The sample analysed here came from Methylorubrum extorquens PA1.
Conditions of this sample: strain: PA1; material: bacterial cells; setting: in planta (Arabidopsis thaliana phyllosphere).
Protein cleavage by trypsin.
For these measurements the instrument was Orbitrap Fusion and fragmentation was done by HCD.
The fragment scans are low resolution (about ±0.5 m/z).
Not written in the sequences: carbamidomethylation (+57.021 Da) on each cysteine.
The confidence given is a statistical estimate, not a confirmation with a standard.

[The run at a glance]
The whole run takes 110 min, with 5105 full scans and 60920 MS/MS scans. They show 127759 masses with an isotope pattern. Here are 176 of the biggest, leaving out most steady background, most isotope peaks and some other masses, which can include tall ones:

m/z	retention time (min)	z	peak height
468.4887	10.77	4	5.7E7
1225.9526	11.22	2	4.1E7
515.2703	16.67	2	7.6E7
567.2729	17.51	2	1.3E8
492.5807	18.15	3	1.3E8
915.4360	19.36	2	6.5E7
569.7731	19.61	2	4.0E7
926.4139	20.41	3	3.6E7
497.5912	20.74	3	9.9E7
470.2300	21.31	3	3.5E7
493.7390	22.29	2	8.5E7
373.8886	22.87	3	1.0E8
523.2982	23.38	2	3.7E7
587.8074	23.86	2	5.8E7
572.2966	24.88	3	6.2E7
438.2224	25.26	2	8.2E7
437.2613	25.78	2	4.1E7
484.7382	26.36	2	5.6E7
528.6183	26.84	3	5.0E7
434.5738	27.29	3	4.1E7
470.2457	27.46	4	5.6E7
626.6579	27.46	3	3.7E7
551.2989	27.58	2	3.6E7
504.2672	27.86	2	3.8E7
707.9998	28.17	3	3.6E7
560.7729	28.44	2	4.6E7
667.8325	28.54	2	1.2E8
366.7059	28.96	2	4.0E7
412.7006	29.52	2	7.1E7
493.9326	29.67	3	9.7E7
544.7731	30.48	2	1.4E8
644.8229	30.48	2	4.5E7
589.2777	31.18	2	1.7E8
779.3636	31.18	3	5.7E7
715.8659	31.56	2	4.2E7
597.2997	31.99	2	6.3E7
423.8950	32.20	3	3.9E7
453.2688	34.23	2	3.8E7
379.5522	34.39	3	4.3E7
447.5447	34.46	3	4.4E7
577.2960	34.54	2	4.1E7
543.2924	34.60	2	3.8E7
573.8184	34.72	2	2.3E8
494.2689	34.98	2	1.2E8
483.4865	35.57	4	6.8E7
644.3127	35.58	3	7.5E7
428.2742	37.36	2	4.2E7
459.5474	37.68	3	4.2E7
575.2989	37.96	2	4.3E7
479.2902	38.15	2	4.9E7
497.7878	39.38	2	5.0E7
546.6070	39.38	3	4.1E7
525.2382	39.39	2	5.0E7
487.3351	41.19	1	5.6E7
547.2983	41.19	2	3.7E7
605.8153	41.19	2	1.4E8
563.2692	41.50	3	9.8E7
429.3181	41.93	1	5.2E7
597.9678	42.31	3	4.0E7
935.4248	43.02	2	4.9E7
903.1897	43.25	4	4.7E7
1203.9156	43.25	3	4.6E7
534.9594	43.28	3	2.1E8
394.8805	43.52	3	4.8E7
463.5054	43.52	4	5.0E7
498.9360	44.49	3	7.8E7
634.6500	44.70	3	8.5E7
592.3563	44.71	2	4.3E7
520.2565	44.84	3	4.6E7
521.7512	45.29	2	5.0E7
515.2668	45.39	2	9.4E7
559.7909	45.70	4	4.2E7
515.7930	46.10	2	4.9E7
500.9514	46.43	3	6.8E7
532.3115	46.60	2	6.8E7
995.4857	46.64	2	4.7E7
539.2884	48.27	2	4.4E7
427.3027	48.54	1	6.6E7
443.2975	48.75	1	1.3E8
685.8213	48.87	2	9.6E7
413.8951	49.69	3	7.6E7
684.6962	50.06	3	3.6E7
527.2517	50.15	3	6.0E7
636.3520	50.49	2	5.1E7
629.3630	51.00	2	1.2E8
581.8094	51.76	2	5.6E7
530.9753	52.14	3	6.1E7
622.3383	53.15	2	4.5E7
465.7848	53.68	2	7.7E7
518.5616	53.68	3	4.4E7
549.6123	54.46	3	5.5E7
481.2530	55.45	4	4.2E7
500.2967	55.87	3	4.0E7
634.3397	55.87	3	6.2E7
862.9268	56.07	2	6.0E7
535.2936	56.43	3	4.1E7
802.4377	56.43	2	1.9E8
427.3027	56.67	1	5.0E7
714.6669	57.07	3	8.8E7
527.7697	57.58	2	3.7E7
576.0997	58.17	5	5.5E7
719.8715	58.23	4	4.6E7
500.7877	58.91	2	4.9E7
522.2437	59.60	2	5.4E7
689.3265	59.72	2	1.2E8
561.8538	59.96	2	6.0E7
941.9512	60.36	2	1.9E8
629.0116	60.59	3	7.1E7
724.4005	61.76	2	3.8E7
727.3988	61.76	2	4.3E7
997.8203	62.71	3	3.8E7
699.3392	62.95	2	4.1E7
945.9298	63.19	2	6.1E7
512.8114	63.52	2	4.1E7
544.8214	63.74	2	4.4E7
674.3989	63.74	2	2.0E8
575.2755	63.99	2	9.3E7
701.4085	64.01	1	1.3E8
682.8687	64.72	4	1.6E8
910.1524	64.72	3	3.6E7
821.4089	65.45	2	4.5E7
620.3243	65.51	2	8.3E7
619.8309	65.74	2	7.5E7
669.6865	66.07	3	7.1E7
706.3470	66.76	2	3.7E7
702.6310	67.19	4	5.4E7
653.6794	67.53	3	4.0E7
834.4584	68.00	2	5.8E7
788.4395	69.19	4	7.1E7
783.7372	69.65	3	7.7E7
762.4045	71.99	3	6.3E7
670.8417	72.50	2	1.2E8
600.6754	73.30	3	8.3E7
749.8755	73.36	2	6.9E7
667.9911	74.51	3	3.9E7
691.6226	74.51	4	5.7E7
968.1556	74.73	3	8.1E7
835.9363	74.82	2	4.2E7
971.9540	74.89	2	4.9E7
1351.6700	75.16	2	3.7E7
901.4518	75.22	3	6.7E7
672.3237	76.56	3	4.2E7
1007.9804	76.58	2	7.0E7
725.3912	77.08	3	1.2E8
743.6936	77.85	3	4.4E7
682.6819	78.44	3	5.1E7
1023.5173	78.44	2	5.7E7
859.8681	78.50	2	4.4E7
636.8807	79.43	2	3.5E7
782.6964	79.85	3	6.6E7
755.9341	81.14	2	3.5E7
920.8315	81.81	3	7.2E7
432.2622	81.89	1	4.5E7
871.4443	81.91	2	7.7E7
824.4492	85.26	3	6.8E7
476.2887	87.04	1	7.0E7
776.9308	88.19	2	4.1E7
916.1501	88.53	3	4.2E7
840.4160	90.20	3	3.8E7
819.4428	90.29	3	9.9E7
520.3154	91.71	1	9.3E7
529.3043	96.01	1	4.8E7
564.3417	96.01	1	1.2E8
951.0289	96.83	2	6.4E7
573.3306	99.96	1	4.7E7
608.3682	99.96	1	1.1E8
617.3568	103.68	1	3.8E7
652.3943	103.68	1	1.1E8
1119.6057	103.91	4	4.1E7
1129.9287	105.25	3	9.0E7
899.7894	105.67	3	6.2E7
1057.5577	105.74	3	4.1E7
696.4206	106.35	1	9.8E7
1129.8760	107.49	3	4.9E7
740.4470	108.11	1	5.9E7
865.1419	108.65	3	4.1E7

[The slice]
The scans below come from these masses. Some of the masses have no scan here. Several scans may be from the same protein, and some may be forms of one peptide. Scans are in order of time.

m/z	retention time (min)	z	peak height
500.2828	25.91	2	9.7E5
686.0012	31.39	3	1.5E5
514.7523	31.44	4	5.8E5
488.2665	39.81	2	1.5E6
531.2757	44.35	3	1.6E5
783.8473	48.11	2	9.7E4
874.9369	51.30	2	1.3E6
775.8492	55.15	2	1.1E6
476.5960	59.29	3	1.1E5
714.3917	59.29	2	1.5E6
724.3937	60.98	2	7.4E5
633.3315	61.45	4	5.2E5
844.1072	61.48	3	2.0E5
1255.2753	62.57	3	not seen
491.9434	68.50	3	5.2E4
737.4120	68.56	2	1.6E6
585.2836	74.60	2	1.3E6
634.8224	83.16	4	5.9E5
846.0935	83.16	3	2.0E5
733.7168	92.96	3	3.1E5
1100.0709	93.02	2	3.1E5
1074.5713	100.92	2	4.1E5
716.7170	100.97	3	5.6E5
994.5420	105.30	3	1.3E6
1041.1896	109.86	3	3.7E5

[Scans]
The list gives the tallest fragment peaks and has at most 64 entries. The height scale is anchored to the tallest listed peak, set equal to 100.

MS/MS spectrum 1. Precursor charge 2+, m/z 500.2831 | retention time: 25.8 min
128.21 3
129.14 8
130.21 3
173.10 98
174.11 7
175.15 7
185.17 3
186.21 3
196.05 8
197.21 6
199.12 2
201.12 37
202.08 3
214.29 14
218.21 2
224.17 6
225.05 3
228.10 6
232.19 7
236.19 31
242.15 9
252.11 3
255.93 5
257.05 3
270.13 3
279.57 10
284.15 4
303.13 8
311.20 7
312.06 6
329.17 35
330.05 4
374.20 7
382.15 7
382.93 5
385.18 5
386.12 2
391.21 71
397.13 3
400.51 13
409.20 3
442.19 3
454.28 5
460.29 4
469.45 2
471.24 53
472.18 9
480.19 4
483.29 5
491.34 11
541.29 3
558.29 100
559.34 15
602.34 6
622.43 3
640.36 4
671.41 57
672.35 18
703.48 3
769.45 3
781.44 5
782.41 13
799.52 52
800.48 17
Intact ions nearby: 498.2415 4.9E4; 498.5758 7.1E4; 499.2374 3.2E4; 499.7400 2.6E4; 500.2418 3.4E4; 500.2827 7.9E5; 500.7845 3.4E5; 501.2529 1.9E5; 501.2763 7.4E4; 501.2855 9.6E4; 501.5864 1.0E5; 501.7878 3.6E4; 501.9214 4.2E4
Peak identities:
175.15 y1 +R
232.19 y2 +G
303.13 y3 +A
374.20 y4 +A
471.24 y5 +P
236.19 y5 2+
558.29 y6 +S
279.57 y6 2+
671.41 y7 +I
799.52 y8 +Q
400.51 y8 2+
201.12 b2 +TV
329.17 b3 +Q
442.19 b4 +I
454.28 y5-NH3
541.29 y6-NH3
781.44 y8-H2O
782.41 y8-NH3
311.20 b3-H2O
173.10 a2
491.34 prec-H2O 2+
472.18 y5 iso1
559.34 y6 iso1
672.35 y7 iso1
800.48 y8 iso1
Best hit: TVQISPAAGR (confidence 0.99)

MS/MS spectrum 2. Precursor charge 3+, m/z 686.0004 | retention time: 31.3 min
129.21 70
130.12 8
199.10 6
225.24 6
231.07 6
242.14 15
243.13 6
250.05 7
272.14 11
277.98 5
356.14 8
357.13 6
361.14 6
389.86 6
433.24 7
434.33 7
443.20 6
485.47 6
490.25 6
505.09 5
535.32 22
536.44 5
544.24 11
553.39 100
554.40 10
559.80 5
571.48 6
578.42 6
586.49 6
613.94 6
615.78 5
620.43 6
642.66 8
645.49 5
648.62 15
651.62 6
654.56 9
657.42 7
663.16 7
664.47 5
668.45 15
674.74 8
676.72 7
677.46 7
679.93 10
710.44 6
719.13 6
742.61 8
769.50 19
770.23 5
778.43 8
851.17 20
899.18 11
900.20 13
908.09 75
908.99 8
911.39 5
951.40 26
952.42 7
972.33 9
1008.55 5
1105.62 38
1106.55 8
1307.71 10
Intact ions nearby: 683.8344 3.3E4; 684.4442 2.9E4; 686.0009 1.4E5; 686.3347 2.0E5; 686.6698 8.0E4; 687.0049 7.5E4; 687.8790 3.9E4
Peak identities:
535.32 y5
778.43 y7 +DK
389.86 y7 2+
1008.55 y9 +TE
505.09 y9 2+
1105.62 y10 +P
553.39 y10 2+
1307.71 y12 +SD
654.56 y12 2+
719.13 y13 2+ +E
769.50 y14 2+ +T
851.17 y15 2+ +Y
908.09 y16 2+ +N
972.33 y17 2+ +K
648.62 y17 3+
242.14 b2 +LK
356.14 b3 +N
620.43 b5 +YT
951.40 b8 +ESD
129.21 y1-H2O
544.24 y10-H2O 2+
899.18 y16-H2O 2+
225.24 b2-NH3
679.93 prec-H2O 3+
536.44 y5 iso1
952.42 b8 iso1
1106.55 y10 iso1
Best hit: LKNYTESDPTEDKPFGSK (confidence 0.99)

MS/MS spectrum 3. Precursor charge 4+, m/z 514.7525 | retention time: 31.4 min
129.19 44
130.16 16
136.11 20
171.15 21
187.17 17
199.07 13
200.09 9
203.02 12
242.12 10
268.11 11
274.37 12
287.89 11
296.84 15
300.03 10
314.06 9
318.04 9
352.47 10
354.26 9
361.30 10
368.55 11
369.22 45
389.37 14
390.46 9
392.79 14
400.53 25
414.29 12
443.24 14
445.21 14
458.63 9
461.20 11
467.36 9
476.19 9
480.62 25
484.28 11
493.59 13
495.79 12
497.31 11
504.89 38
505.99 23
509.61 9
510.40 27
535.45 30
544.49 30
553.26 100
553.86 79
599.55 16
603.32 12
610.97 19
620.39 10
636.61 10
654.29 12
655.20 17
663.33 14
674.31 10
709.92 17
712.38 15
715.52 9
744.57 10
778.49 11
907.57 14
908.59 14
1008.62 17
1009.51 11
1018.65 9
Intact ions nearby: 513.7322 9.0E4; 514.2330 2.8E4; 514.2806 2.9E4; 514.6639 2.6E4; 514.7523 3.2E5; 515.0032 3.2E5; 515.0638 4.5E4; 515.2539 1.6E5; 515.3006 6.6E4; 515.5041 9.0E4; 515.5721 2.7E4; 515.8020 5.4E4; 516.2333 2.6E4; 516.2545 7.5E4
The same neutral mass as scan 2, at another charge and at about the same time. Recurring here: that scan's b2, b5, y5, y7, y9, y9 2+, y10 2+ and y12 2+.
Peak identities:
535.45 y5
663.33 y6 +K
778.49 y7 +D
907.57 y8 +E
1008.62 y9 +T
504.89 y9 2+
553.26 y10 2+ +P
369.22 y10 3+
610.97 y11 2+ +D
654.29 y12 2+ +S
242.12 b2 +LK
620.39 b5 +NYT
129.19 y1-H2O
510.40 prec-H2O 4+
136.11 imm Y
1009.51 y9 iso1
Best hit: LKNYTESDPTEDKPFGSK (confidence 0.99)

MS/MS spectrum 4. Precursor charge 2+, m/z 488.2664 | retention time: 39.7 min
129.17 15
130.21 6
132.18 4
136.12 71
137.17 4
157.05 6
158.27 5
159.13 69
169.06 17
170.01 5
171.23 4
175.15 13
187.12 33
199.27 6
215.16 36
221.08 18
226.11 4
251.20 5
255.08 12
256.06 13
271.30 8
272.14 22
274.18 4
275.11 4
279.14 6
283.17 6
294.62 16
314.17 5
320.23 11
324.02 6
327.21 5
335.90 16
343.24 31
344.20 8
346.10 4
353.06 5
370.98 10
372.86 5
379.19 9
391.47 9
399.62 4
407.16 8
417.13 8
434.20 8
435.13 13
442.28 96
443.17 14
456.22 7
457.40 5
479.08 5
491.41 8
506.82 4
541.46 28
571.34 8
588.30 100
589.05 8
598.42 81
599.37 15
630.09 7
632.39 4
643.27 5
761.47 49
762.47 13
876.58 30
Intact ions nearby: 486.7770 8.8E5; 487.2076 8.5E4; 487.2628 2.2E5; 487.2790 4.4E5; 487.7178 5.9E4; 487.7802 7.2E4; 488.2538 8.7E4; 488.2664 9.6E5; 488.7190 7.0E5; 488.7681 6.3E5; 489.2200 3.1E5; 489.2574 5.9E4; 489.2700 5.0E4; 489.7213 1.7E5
Peak identities:
175.15 y1 +R
272.14 y2 +P
343.24 y3 +A
442.28 y4 +V
541.46 y5 +V
271.30 y5 2+
598.42 y6 +G
761.47 y7 +Y
876.58 y8 +D
215.16 b2 +VD
435.13 b4 +YG
157.05 y1-H2O
255.08 y2-NH3
417.13 b4-H2O
187.12 a2
136.12 imm Y
443.17 y4 iso1
599.37 y6 iso1
762.47 y7 iso1
Best hit: VDYGVVAPR (confidence 0.99)

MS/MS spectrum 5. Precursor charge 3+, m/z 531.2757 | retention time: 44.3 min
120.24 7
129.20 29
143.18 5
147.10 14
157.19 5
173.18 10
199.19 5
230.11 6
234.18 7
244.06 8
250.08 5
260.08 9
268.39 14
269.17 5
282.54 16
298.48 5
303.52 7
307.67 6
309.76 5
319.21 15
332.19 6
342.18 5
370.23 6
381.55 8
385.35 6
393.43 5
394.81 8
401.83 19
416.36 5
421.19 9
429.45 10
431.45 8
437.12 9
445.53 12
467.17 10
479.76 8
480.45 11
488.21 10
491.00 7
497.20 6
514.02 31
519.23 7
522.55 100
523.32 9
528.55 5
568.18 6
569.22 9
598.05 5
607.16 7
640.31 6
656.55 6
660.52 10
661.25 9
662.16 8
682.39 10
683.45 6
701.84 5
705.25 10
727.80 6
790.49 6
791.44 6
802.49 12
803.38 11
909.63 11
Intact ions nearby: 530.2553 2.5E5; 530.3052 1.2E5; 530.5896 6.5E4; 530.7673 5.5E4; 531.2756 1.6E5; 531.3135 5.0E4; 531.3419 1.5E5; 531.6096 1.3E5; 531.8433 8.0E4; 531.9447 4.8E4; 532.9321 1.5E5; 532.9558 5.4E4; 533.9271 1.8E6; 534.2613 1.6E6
Peak identities:
147.10 y1 +K
519.23 y5
260.08 y5 2+
705.25 y6 +W
802.49 y7 +P
401.83 y7 2+
370.23 b4
467.17 b5 +P
234.18 b5 2+
661.25 b7 +PP
790.49 b8 +E
129.20 b2 or y1-H2O
Best hit: AGIKPPPEPWGDAEK (confidence 0.99)

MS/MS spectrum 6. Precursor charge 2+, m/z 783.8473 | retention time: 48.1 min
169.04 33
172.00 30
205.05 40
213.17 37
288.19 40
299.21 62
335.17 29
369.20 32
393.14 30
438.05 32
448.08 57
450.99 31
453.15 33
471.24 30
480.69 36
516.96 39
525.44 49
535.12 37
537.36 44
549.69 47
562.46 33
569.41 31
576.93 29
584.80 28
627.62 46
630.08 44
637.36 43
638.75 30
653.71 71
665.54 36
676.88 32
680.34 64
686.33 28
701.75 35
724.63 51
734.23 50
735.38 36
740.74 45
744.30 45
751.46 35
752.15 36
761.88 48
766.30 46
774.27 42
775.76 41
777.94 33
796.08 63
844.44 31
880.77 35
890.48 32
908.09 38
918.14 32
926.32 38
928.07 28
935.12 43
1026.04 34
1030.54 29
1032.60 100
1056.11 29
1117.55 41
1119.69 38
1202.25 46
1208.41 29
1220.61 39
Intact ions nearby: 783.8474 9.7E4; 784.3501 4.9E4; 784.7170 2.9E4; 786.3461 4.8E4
Peak identities:
450.99 y3 +FER
637.36 y5 +AD
751.46 y6 +N
1032.60 y9 +PLA
516.96 y9 2+
1119.69 y10 +S
205.05 b2 +GM[+15.9949]
448.08 b4 +EN
535.12 b5 +S
Best hit: GM[+15.9949]ENSPLANADFER (confidence 0.98)

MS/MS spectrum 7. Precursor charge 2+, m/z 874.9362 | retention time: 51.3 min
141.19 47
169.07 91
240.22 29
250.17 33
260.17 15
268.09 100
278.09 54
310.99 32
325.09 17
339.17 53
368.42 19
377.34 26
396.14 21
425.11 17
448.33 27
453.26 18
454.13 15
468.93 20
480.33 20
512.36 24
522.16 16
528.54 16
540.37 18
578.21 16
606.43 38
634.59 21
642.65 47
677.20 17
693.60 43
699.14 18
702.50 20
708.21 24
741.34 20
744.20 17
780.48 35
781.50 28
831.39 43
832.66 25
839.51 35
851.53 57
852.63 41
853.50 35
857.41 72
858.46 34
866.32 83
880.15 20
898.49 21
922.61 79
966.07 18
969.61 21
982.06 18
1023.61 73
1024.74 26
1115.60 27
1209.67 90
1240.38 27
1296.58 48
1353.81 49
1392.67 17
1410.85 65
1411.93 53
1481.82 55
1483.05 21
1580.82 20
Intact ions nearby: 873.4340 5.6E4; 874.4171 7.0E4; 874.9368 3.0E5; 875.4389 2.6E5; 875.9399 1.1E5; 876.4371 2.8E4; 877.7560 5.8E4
Peak identities:
278.09 y2 +MK
377.34 y3 +V
448.33 y4 +A
606.43 y6 +GT
693.60 y7 +S
780.48 y8 +S
851.53 y9 +A
922.61 y10 +A
1023.61 y11 +T
1209.67 y12 +W
1296.58 y13 +S
1353.81 y14 +G
1410.85 y15 +G
1481.82 y16 +A
741.34 y16 2+
1580.82 y17 +V
839.51 y18 2+ +P
169.07 b2 +AP
268.09 b3 +V
339.17 b4 +A
396.14 b5 +G
453.26 b6 +G
540.37 b7 +S
898.49 b10 +WTA
969.61 b11 +A
260.17 y2-H2O
1392.67 y15-H2O
250.17 b3-H2O
522.16 b7-H2O
141.19 a2
240.22 a3
368.42 a5
1115.60 a13
512.36 a7 or y11 2+
866.32 prec-H2O 2+
1024.74 y11 iso1
1411.93 y15 iso1
Best hit: APVAGGSWTAASSGTAVMK (confidence 0.99)

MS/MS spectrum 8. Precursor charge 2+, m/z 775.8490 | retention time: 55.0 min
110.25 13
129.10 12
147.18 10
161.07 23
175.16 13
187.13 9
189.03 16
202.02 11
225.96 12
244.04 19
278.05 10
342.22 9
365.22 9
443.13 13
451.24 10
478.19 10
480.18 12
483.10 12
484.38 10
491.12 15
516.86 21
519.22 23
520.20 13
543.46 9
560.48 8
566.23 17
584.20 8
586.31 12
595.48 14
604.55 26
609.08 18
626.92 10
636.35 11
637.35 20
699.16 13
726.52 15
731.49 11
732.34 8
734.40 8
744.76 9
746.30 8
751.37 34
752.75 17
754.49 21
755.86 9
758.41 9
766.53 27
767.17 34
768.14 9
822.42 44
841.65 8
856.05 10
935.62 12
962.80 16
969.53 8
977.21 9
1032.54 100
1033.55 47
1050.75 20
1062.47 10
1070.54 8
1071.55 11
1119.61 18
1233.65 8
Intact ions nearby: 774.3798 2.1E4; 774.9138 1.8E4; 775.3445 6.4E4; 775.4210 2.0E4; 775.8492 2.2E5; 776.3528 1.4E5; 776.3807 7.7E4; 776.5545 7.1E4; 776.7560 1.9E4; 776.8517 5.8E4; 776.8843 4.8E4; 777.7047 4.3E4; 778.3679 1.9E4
Against scan 6, the neutral mass is about 16.00 Da lighter. Recurring here: scan 6's y3, y5, y6, y9, y9 2+ and y10. Shifted by that mass: scan 6's b2 to 189.03, b5 to 519.22.
Peak identities:
175.16 y1 +R
451.24 y3 +FE
566.23 y4 +D
637.35 y5 +A
751.37 y6 +N
822.42 y7 +A
935.62 y8 +L
1032.54 y9 +P
516.86 y9 2+
1119.61 y10 +S
560.48 y10 2+
1233.65 y11 +N
189.03 b2 +GM
519.22 b5 +ENS
161.07 a2
767.17 prec-H2O 2+
1033.55 y9 iso1
Best hit: GMENSPLANADFER (confidence 0.99)

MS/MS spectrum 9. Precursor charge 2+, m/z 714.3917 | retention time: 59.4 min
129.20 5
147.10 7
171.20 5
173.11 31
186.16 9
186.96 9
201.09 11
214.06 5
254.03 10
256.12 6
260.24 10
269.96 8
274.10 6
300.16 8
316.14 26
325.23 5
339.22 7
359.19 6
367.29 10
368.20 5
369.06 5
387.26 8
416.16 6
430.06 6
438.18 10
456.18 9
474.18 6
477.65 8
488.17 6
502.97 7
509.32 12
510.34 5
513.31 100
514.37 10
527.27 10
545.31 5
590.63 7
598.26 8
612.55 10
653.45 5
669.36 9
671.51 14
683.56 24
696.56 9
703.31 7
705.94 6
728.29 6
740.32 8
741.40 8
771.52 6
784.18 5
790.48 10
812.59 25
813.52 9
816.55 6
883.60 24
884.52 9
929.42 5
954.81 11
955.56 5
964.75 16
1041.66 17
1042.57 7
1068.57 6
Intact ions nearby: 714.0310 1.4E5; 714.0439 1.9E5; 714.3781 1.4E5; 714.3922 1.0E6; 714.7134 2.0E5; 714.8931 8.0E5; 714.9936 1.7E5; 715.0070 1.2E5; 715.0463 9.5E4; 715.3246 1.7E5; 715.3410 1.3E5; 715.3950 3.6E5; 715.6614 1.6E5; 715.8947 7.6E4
Peak identities:
147.10 y1 +K
260.24 y2 +I
416.16 y4 +GV
513.31 y5 +P
612.55 y6 +V
683.56 y7 +A
812.59 y8 +E
883.60 y9 +A
954.81 y10 +A
1041.66 y11 +S
201.09 b2 +SI
316.14 b3 +D
387.26 b4 +A
474.18 b5 +S
545.31 b6 +A
816.55 b9 +AEA
129.20 y1-H2O
456.18 b5-H2O
527.27 b6-H2O
598.26 b7-H2O
173.11 a2
514.37 y5 iso1
813.52 y8 iso1
884.52 y9 iso1
1042.57 y11 iso1
Best hit: SIDASAAEAVPGVIK (confidence 0.99)

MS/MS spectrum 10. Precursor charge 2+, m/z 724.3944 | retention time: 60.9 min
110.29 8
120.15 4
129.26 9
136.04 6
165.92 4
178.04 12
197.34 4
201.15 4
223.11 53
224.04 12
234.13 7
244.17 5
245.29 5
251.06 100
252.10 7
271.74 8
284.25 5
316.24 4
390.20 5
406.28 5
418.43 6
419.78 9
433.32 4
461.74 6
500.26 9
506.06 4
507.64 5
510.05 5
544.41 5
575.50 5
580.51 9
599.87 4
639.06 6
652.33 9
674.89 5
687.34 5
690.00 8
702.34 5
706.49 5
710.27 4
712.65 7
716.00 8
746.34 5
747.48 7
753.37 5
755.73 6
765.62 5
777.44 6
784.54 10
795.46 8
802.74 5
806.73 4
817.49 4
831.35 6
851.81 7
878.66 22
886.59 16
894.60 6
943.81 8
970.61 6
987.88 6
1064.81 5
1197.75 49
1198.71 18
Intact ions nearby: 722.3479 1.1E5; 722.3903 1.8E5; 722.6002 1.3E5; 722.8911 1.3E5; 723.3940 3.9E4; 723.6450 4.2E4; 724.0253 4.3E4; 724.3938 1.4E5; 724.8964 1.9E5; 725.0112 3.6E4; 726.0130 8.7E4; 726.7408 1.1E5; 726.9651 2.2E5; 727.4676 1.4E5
Peak identities:
886.59 y8
1197.75 y11 +PIT
251.06 b2 +HL
245.29 y2-H2O
970.61 y9-NH3
544.41 b5-H2O
223.11 a2
1198.71 y11 iso1
Best hit: HLPITPDKILGED (confidence 0.90)

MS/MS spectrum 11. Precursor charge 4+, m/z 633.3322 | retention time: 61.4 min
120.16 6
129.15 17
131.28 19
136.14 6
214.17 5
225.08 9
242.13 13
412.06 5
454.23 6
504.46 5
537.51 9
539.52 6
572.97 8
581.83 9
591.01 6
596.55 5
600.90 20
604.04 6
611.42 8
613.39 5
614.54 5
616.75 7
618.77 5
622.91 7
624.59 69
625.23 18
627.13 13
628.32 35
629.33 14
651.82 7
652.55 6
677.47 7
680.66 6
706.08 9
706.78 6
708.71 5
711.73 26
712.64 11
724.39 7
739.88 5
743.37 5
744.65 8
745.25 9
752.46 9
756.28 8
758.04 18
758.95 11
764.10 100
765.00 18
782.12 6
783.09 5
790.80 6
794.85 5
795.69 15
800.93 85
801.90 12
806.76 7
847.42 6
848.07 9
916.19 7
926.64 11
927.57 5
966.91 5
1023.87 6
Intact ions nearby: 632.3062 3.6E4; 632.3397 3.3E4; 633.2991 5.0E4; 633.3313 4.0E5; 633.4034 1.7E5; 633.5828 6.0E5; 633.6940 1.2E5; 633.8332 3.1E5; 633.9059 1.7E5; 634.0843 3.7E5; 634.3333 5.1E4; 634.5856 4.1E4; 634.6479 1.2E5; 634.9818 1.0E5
Peak identities:
628.32 y5
756.28 y6 +K
926.64 y8 +GL
537.51 y9 2+ +F
572.97 y10 2+ +A
651.82 y12 2+ +AS
847.42 y15 2+ +DYI
916.19 y16 2+ +H
711.73 y19 3+ +SNT
764.10 y21 3+ +GV
242.13 b2 +IQ
225.08 b2-NH3
214.17 a2
120.16 imm F
136.14 imm Y
629.33 y5 iso1
927.57 y8 iso1
Best hit: IQGVSNTHDYIASAFGLKPEQVR (confidence 0.99)

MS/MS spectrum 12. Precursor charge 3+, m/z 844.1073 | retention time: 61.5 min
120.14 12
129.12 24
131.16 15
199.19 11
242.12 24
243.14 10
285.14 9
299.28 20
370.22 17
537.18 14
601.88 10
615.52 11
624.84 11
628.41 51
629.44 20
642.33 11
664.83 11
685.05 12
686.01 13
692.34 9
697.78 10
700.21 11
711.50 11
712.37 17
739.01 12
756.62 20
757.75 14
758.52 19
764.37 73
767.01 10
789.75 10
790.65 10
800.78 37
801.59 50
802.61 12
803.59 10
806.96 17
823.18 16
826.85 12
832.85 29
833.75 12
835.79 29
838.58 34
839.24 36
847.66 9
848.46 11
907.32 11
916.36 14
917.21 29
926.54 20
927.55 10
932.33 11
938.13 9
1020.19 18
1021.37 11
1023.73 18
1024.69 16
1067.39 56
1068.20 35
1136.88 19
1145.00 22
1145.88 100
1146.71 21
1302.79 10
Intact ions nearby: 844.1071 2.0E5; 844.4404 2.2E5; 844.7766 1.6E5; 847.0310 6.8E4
Same neutral mass as scan 11, at another charge and at about the same time. Shared peaks include that scan's b2, y5, y6, y8, y15 2+ and y16 2+.
Peak identities:
628.41 y5
756.62 y6 +K
926.54 y8 +GL
1302.79 y12
847.66 y15 2+ +DYI
916.36 y16 2+ +H
1023.73 y18 2+ +NT
1067.39 y19 2+ +S
242.12 b2 +IQ
299.28 b3 +G
685.05 b13-H2O 2+
120.14 imm F
629.44 y5 iso1
927.55 y8 iso1
Best hit: IQGVSNTHDYIASAFGLKPEQVR (confidence 0.99)

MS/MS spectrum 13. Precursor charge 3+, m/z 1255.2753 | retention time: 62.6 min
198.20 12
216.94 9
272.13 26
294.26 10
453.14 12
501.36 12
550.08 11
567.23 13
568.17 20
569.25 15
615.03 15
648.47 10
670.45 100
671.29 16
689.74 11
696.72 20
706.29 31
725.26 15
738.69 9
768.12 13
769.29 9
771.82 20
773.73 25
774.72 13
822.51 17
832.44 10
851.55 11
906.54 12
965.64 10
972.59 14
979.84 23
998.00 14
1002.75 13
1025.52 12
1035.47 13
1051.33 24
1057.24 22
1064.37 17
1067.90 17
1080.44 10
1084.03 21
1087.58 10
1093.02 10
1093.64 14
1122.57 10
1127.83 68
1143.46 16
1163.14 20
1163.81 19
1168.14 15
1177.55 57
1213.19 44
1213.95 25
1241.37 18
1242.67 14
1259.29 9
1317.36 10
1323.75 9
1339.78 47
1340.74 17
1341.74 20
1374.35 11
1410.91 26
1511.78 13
Peak identities:
773.73 y7
1242.67 y12
1339.78 y13 +P
670.45 y13 2+
1410.91 y14 +A
706.29 y14 2+
851.55 b7
1177.55 b21 2+
1213.19 b22 2+ +A
1374.35 b26 2+
1127.83 b20 2+ or y11-H2O
774.72 y7 iso1
1340.74 y13 iso1
Best hit: VITHEN[+0.9840]RPATSDNPEDYQDAVAPPGAPFQALATNR (confidence 0.35) / VITHENRPATSDN[+0.9840]PEDYQDAVAPPGAPFQALATNR (confidence 0.10)
The peaks do not settle the modification site.

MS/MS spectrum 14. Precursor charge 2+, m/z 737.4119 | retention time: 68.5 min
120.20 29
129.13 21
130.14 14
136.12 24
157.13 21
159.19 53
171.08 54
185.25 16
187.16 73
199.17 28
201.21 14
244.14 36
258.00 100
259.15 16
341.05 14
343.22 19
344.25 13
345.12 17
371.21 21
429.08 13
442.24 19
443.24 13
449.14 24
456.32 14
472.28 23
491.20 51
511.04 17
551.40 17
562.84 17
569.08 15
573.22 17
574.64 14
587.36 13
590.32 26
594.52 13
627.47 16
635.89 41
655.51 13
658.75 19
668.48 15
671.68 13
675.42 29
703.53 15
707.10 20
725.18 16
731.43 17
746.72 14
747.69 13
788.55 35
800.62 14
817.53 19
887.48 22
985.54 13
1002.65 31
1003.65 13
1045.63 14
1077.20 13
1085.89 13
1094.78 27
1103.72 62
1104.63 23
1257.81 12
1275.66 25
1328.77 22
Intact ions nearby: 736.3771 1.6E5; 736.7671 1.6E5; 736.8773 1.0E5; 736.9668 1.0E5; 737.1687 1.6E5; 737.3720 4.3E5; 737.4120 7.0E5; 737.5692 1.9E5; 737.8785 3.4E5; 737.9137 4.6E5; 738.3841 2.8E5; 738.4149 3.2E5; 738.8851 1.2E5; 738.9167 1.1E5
Peak identities:
244.14 y2 +PK
345.12 y3 +T
675.42 y7
788.55 y8 +L
887.48 y9 +V
1002.65 y10 +D
1103.72 y11 +T
187.16 b2 +SV
258.00 b3 +A
371.21 b4 +L
472.28 b5 +T
587.36 b6 +D
129.13 y1-H2O
985.54 y10-NH3
668.48 b7-H2O
159.19 a2
343.22 a4
1003.65 y10 iso1
1104.63 y11 iso1
Best hit: SVALTDVLTATGTPK (confidence 0.99)

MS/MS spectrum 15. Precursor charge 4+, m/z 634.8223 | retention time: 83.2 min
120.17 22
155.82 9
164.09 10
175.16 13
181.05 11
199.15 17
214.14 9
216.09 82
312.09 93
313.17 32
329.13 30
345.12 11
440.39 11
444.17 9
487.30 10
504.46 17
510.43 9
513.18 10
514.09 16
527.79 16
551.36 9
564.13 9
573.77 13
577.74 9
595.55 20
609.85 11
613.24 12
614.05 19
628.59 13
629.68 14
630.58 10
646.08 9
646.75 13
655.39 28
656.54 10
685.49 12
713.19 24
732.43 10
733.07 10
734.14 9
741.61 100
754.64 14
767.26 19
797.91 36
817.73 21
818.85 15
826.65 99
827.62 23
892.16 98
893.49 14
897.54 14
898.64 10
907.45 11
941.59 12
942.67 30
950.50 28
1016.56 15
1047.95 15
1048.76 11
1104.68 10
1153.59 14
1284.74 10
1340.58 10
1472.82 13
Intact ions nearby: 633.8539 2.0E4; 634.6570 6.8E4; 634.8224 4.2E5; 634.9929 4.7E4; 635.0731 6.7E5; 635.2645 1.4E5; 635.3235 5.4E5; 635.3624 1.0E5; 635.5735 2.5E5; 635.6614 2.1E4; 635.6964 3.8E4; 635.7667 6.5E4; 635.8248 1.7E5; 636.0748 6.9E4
Peak identities:
175.16 y1 +R
312.09 y2 +H
214.14 y3 2+ +D
444.17 y7 2+
1016.56 y8 +E
1153.59 y9 +H
713.19 y12 2+ +SAL
741.61 y13 2+ +G
797.91 y14 2+ +I
826.65 y15 2+ +G
892.16 y16 2+ +M
941.59 y17 2+ +V
1047.95 y20 2+ +GGV
216.09 b2 +SQ
329.13 b3 +I
655.39 b7
754.64 b8 +V
942.67 b10 +MG
199.15 b2-NH3
656.54 b7 iso1
Best hit: SQILGGVVMGIGSALHEESMLDHR (confidence 0.99)

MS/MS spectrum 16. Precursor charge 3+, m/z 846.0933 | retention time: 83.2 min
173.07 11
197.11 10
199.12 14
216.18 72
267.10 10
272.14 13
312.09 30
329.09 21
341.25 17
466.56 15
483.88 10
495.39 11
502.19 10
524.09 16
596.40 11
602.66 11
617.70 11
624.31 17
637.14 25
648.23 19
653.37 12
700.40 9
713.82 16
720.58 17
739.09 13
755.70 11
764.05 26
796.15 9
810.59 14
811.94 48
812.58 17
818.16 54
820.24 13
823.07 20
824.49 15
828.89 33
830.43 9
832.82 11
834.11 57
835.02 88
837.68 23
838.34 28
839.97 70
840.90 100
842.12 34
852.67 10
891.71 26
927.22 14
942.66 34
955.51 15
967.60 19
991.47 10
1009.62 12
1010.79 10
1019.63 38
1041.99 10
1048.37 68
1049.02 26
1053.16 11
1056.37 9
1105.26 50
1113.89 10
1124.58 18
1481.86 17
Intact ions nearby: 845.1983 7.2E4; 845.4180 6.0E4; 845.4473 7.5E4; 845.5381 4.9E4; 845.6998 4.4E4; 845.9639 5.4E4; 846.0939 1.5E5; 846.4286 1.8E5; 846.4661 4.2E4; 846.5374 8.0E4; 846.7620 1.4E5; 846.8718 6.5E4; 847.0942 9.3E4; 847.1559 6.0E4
The same neutral mass as scan 15, at another charge and at about the same time. The peaks in common include that scan's b2, b3, b10, y2 and y20 2+.
Peak identities:
312.09 y2 +HR
1481.86 y13
991.47 y18 2+
1019.63 y19 2+ +G
1048.37 y20 2+ +G
216.18 b2 +SQ
329.09 b3 +I
942.66 b10
653.37 y5-H2O
199.12 b2-NH3
839.97 prec-H2O 3+
Best hit: SQILGGVVMGIGSALHEESMLDHR (confidence 0.90)

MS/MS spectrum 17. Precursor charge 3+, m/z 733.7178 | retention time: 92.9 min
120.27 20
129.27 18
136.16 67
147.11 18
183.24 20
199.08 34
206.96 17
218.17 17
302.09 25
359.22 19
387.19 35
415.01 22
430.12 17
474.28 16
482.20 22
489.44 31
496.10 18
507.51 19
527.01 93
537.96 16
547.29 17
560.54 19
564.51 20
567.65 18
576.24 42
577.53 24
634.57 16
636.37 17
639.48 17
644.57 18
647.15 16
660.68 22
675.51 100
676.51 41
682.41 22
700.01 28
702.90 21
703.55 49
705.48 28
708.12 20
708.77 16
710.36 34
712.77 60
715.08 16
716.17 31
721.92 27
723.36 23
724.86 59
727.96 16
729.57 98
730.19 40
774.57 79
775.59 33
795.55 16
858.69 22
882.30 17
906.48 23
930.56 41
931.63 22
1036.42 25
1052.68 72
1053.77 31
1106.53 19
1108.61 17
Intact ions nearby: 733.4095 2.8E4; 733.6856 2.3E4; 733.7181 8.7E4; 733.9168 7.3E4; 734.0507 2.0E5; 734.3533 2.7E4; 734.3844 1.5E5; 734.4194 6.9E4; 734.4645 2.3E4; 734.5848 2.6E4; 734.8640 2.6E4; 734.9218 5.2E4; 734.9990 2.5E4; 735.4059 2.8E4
Peak identities:
147.11 y1 +K
218.17 y2 +A
489.44 y5 +SAI
576.24 y6 +S
675.51 y7 +V
774.57 y8 +V
930.56 y10 +GV
547.29 y11 2+ +Y
710.36 b7
1106.53 b11
682.41 a7
639.48 y13 2+ or b6
727.96 prec-H2O 3+
120.27 imm F
136.16 imm Y
676.51 y7 iso1
775.59 y8 iso1
931.63 y10 iso1
Best hit: YAGEFAAPDLAYGVVVSSAIAK (confidence 0.90)

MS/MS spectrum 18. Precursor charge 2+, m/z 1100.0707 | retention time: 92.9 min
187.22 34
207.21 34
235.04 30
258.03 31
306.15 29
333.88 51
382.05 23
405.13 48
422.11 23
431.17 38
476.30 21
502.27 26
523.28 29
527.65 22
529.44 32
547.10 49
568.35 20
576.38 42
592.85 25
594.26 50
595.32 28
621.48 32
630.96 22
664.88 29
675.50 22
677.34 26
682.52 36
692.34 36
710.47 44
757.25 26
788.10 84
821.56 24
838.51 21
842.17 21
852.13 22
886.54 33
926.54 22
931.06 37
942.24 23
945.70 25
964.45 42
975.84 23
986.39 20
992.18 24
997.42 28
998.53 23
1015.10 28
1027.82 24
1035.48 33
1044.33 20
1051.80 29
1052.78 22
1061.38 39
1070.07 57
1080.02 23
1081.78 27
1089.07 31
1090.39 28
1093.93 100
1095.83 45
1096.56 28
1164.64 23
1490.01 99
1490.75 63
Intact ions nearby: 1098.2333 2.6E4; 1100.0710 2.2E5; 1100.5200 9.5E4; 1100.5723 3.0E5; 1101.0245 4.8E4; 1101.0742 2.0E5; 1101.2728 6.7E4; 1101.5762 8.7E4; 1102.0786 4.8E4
Same neutral mass as scan 17, at another charge and at about the same time. Recurring here: scan 17's b7, y6 and y7.
Peak identities:
576.38 y6
675.50 y7 +V
1093.93 y11
1164.64 y12 +A
1490.01 y15 +PDL
235.04 b2 +YA
568.35 b5 +GEF
710.47 b7 +AA
1035.48 b10 +PDL
945.70 y19-H2O 2+
621.48 b6-H2O
692.34 b7-H2O
207.21 a2
Best hit: YAGEFAAPDLAYGVVVSSAIAK (confidence 0.90)

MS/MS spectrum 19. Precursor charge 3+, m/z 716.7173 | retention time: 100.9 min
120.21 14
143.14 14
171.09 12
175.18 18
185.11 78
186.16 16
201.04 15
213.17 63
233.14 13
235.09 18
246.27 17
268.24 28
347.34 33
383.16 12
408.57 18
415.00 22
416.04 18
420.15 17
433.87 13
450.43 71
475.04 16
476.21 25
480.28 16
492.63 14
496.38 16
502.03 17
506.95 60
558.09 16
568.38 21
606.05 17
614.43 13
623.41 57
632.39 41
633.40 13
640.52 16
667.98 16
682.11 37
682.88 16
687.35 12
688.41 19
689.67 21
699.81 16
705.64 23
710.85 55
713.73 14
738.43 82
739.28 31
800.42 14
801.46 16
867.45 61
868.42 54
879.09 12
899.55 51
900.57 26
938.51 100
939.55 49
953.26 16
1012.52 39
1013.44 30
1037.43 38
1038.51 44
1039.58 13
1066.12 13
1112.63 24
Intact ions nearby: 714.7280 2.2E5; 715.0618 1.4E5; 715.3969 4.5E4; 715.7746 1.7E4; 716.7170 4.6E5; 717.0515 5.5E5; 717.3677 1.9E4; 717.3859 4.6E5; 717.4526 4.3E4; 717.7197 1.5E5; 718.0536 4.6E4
Peak identities:
175.18 y1 +R
246.27 y2 +A
347.34 y3 +T
476.21 y4 +E
623.41 y5 +F
738.43 y6 +D
867.45 y7 +E
938.51 y8 +A
1037.43 y9 +V
213.17 b2 +IV
632.39 b6
899.55 b9 +PVA
450.43 b9 2+
1012.52 b10 +L
506.95 b10 2+
606.05 b12 2+ +VV
614.43 b6-H2O
185.11 a2
120.21 imm F
633.40 b6 iso1
739.28 y6 iso1
900.57 b9 iso1
939.55 y8 iso1
1013.44 b10 iso1
Best hit: IVFSGQPVALVVAEDFETAR (confidence 0.99)

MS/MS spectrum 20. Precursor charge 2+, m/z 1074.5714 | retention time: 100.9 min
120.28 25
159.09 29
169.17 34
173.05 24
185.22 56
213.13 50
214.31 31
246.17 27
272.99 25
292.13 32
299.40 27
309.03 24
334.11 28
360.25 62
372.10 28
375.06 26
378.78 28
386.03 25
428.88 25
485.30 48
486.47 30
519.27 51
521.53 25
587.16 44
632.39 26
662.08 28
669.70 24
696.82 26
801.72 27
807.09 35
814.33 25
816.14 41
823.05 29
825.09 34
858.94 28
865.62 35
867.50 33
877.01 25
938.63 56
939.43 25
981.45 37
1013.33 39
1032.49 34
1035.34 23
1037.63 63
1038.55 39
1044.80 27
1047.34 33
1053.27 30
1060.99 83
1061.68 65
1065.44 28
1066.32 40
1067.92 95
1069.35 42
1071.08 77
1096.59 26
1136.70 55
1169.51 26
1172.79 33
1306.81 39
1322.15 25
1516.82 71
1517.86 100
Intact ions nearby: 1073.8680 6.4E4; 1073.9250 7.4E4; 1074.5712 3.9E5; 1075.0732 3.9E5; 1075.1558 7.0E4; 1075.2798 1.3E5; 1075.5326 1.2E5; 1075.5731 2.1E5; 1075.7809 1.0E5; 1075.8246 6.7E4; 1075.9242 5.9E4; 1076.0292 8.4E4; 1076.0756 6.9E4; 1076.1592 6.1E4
The same neutral mass as scan 19, at another charge and at about the same time. The peaks in common include scan 19's b2, b6, y2, y7, y8 and y9.
Peak identities:
246.17 y2 +AR
867.50 y7
938.63 y8 +A
1037.63 y9 +V
1136.70 y10 +V
1516.82 y14
823.05 y15 2+ +Q
213.13 b2 +IV
360.25 b3 +F
632.39 b6 +SGQ
185.22 a2
1065.44 prec-H2O 2+
120.28 imm F
1038.55 y9 iso1
Best hit: IVFSGQPVALVVAEDFETAR (confidence 0.90)

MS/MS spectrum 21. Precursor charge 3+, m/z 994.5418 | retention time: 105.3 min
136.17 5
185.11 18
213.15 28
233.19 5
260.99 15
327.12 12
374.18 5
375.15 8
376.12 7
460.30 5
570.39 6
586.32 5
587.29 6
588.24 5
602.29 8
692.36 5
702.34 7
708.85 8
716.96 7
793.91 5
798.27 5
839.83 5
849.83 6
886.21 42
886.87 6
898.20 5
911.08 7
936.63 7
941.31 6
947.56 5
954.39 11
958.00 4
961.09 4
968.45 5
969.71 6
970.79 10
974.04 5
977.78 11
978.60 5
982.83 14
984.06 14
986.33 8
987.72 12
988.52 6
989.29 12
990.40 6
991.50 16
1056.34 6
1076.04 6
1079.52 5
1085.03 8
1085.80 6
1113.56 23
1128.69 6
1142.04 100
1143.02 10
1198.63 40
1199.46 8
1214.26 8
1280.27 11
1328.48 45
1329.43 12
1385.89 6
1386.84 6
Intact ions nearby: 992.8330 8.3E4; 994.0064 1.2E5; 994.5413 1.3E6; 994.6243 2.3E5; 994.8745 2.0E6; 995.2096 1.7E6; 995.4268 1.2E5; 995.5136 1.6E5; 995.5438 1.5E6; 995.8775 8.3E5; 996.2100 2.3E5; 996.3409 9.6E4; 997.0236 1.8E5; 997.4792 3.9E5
Peak identities:
977.78 y9
954.39 y17 2+
982.83 y18 2+ +G
1056.34 y19 2+ +F
1113.56 y21 2+ +GG
1142.04 y22 2+ +G
1198.63 y23 2+ +L
1328.48 y25 2+ +PY
886.21 y25 3+
213.15 b2 +VL
327.12 b3 +N
586.32 y6-H2O
185.11 a2
136.17 imm Y
978.60 y9 iso1
Best hit: VLNPYLGGGFGSGLRPQYQLFLAMLAAK (confidence 0.90)

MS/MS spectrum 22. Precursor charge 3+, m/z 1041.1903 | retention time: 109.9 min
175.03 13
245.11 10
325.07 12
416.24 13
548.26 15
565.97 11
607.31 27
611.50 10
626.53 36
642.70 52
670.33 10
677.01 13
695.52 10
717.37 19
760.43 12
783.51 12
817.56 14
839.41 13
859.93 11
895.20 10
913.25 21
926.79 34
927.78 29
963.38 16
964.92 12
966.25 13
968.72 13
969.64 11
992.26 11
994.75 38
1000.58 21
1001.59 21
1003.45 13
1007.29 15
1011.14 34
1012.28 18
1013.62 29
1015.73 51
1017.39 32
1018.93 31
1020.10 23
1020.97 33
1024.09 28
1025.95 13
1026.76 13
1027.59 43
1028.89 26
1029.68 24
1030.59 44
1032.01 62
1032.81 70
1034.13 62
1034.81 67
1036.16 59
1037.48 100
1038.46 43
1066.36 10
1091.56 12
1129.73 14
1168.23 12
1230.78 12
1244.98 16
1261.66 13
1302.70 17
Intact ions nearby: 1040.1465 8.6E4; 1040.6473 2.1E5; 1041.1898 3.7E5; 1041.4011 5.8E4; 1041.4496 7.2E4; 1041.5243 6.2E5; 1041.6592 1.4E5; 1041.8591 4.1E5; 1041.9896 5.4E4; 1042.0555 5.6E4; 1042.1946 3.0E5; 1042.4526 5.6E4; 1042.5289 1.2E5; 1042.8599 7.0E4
Peak identities:
175.03 y1 +R
416.24 y3 +QL
626.53 y5 +PI
926.79 y8 +GQD
1027.59 y9 +T
1261.66 y11 +YA
1000.58 b11
1129.73 b12 +E
1230.78 b13 +T
Best hit: APGAVTGVYAIETAMDELAYATGQDPIQLR (confidence 0.90)

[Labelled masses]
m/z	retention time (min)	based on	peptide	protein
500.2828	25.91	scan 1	TVQISPAAGR	Xanthine dehydrogenase family protein molybdopterin-binding subunit (A0AAX3WJ25)
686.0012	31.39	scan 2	LKNYTESDPTEDKPFGSK	Xanthine dehydrogenase family protein molybdopterin-binding subunit (A0AAX3WJ25)
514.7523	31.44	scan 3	LKNYTESDPTEDKPFGSK	Xanthine dehydrogenase family protein molybdopterin-binding subunit (A0AAX3WJ25)
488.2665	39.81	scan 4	VDYGVVAPR	Xanthine dehydrogenase family protein molybdopterin-binding subunit (A0AAX3WJ25)
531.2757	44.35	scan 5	AGIKPPPEPWGDAEK	Xanthine dehydrogenase family protein molybdopterin-binding subunit (A0AAX3WJ25)
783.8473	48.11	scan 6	GM[+15.9949]ENSPLANADFER	Xanthine dehydrogenase family protein molybdopterin-binding subunit (A0AAX3WJ25)
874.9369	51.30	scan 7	APVAGGSWTAASSGTAVMK	Xanthine dehydrogenase family protein molybdopterin-binding subunit (A0AAX3WJ25)
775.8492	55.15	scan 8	GMENSPLANADFER	Xanthine dehydrogenase family protein molybdopterin-binding subunit (A0AAX3WJ25)
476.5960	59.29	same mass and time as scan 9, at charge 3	SIDASAAEAVPGVIK	Xanthine dehydrogenase family protein molybdopterin-binding subunit (A0AAX3WJ25)
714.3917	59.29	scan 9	SIDASAAEAVPGVIK	Xanthine dehydrogenase family protein molybdopterin-binding subunit (A0AAX3WJ25)
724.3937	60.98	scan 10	HLPITPDKILGED	Xanthine dehydrogenase family protein molybdopterin-binding subunit (A0AAX3WJ25)
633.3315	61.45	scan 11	IQGVSNTHDYIASAFGLKPEQVR	Xanthine dehydrogenase family protein molybdopterin-binding subunit (A0AAX3WJ25)
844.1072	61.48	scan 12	IQGVSNTHDYIASAFGLKPEQVR	Xanthine dehydrogenase family protein molybdopterin-binding subunit (A0AAX3WJ25)
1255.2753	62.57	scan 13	VITHEN[+0.9840]RPATSDNPEDYQDAVAPPGAPFQALATNR (only a guess)	Xanthine dehydrogenase family protein molybdopterin-binding subunit (A0AAX3WJ25), if the peptide is right
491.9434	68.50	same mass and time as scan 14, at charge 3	SVALTDVLTATGTPK	Xanthine dehydrogenase family protein molybdopterin-binding subunit (A0AAX3WJ25)
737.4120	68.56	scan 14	SVALTDVLTATGTPK	Xanthine dehydrogenase family protein molybdopterin-binding subunit (A0AAX3WJ25)
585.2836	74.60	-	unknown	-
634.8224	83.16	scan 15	SQILGGVVMGIGSALHEESMLDHR	Xanthine dehydrogenase family protein molybdopterin-binding subunit (A0AAX3WJ25)
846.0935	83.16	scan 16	SQILGGVVMGIGSALHEESMLDHR	Xanthine dehydrogenase family protein molybdopterin-binding subunit (A0AAX3WJ25)
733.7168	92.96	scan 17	YAGEFAAPDLAYGVVVSSAIAK	Xanthine dehydrogenase family protein molybdopterin-binding subunit (A0AAX3WJ25)
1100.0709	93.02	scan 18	YAGEFAAPDLAYGVVVSSAIAK	Xanthine dehydrogenase family protein molybdopterin-binding subunit (A0AAX3WJ25)
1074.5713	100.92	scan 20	IVFSGQPVALVVAEDFETAR	Xanthine dehydrogenase family protein molybdopterin-binding subunit (A0AAX3WJ25)
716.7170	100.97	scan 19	IVFSGQPVALVVAEDFETAR	Xanthine dehydrogenase family protein molybdopterin-binding subunit (A0AAX3WJ25)
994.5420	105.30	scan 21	VLNPYLGGGFGSGLRPQYQLFLAMLAAK	Xanthine dehydrogenase family protein molybdopterin-binding subunit (A0AAX3WJ25)
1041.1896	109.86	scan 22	APGAVTGVYAIETAMDELAYATGQDPIQLR	Xanthine dehydrogenase family protein molybdopterin-binding subunit (A0AAX3WJ25)

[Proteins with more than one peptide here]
- Scans 1, 2, 3, 4, 5, 6, 7, 8, 9, 10, 11, 12, 14, 15, 16, 17, 18, 19, 20, 21 and 22: 15 peptides of Xanthine dehydrogenase family protein molybdopterin-binding subunit (KEC54_04175, A0AAX3WJ25, Methylorubrum extorquens). These scans cover residues 2-11, 34-55, 60-74, 110-129, 137-145, 163-177, 221-271, 362-409, 513-531, 546-559, 576-590, 650-673 and 741-753 of its 753 residues. Scan 13 may belong here too.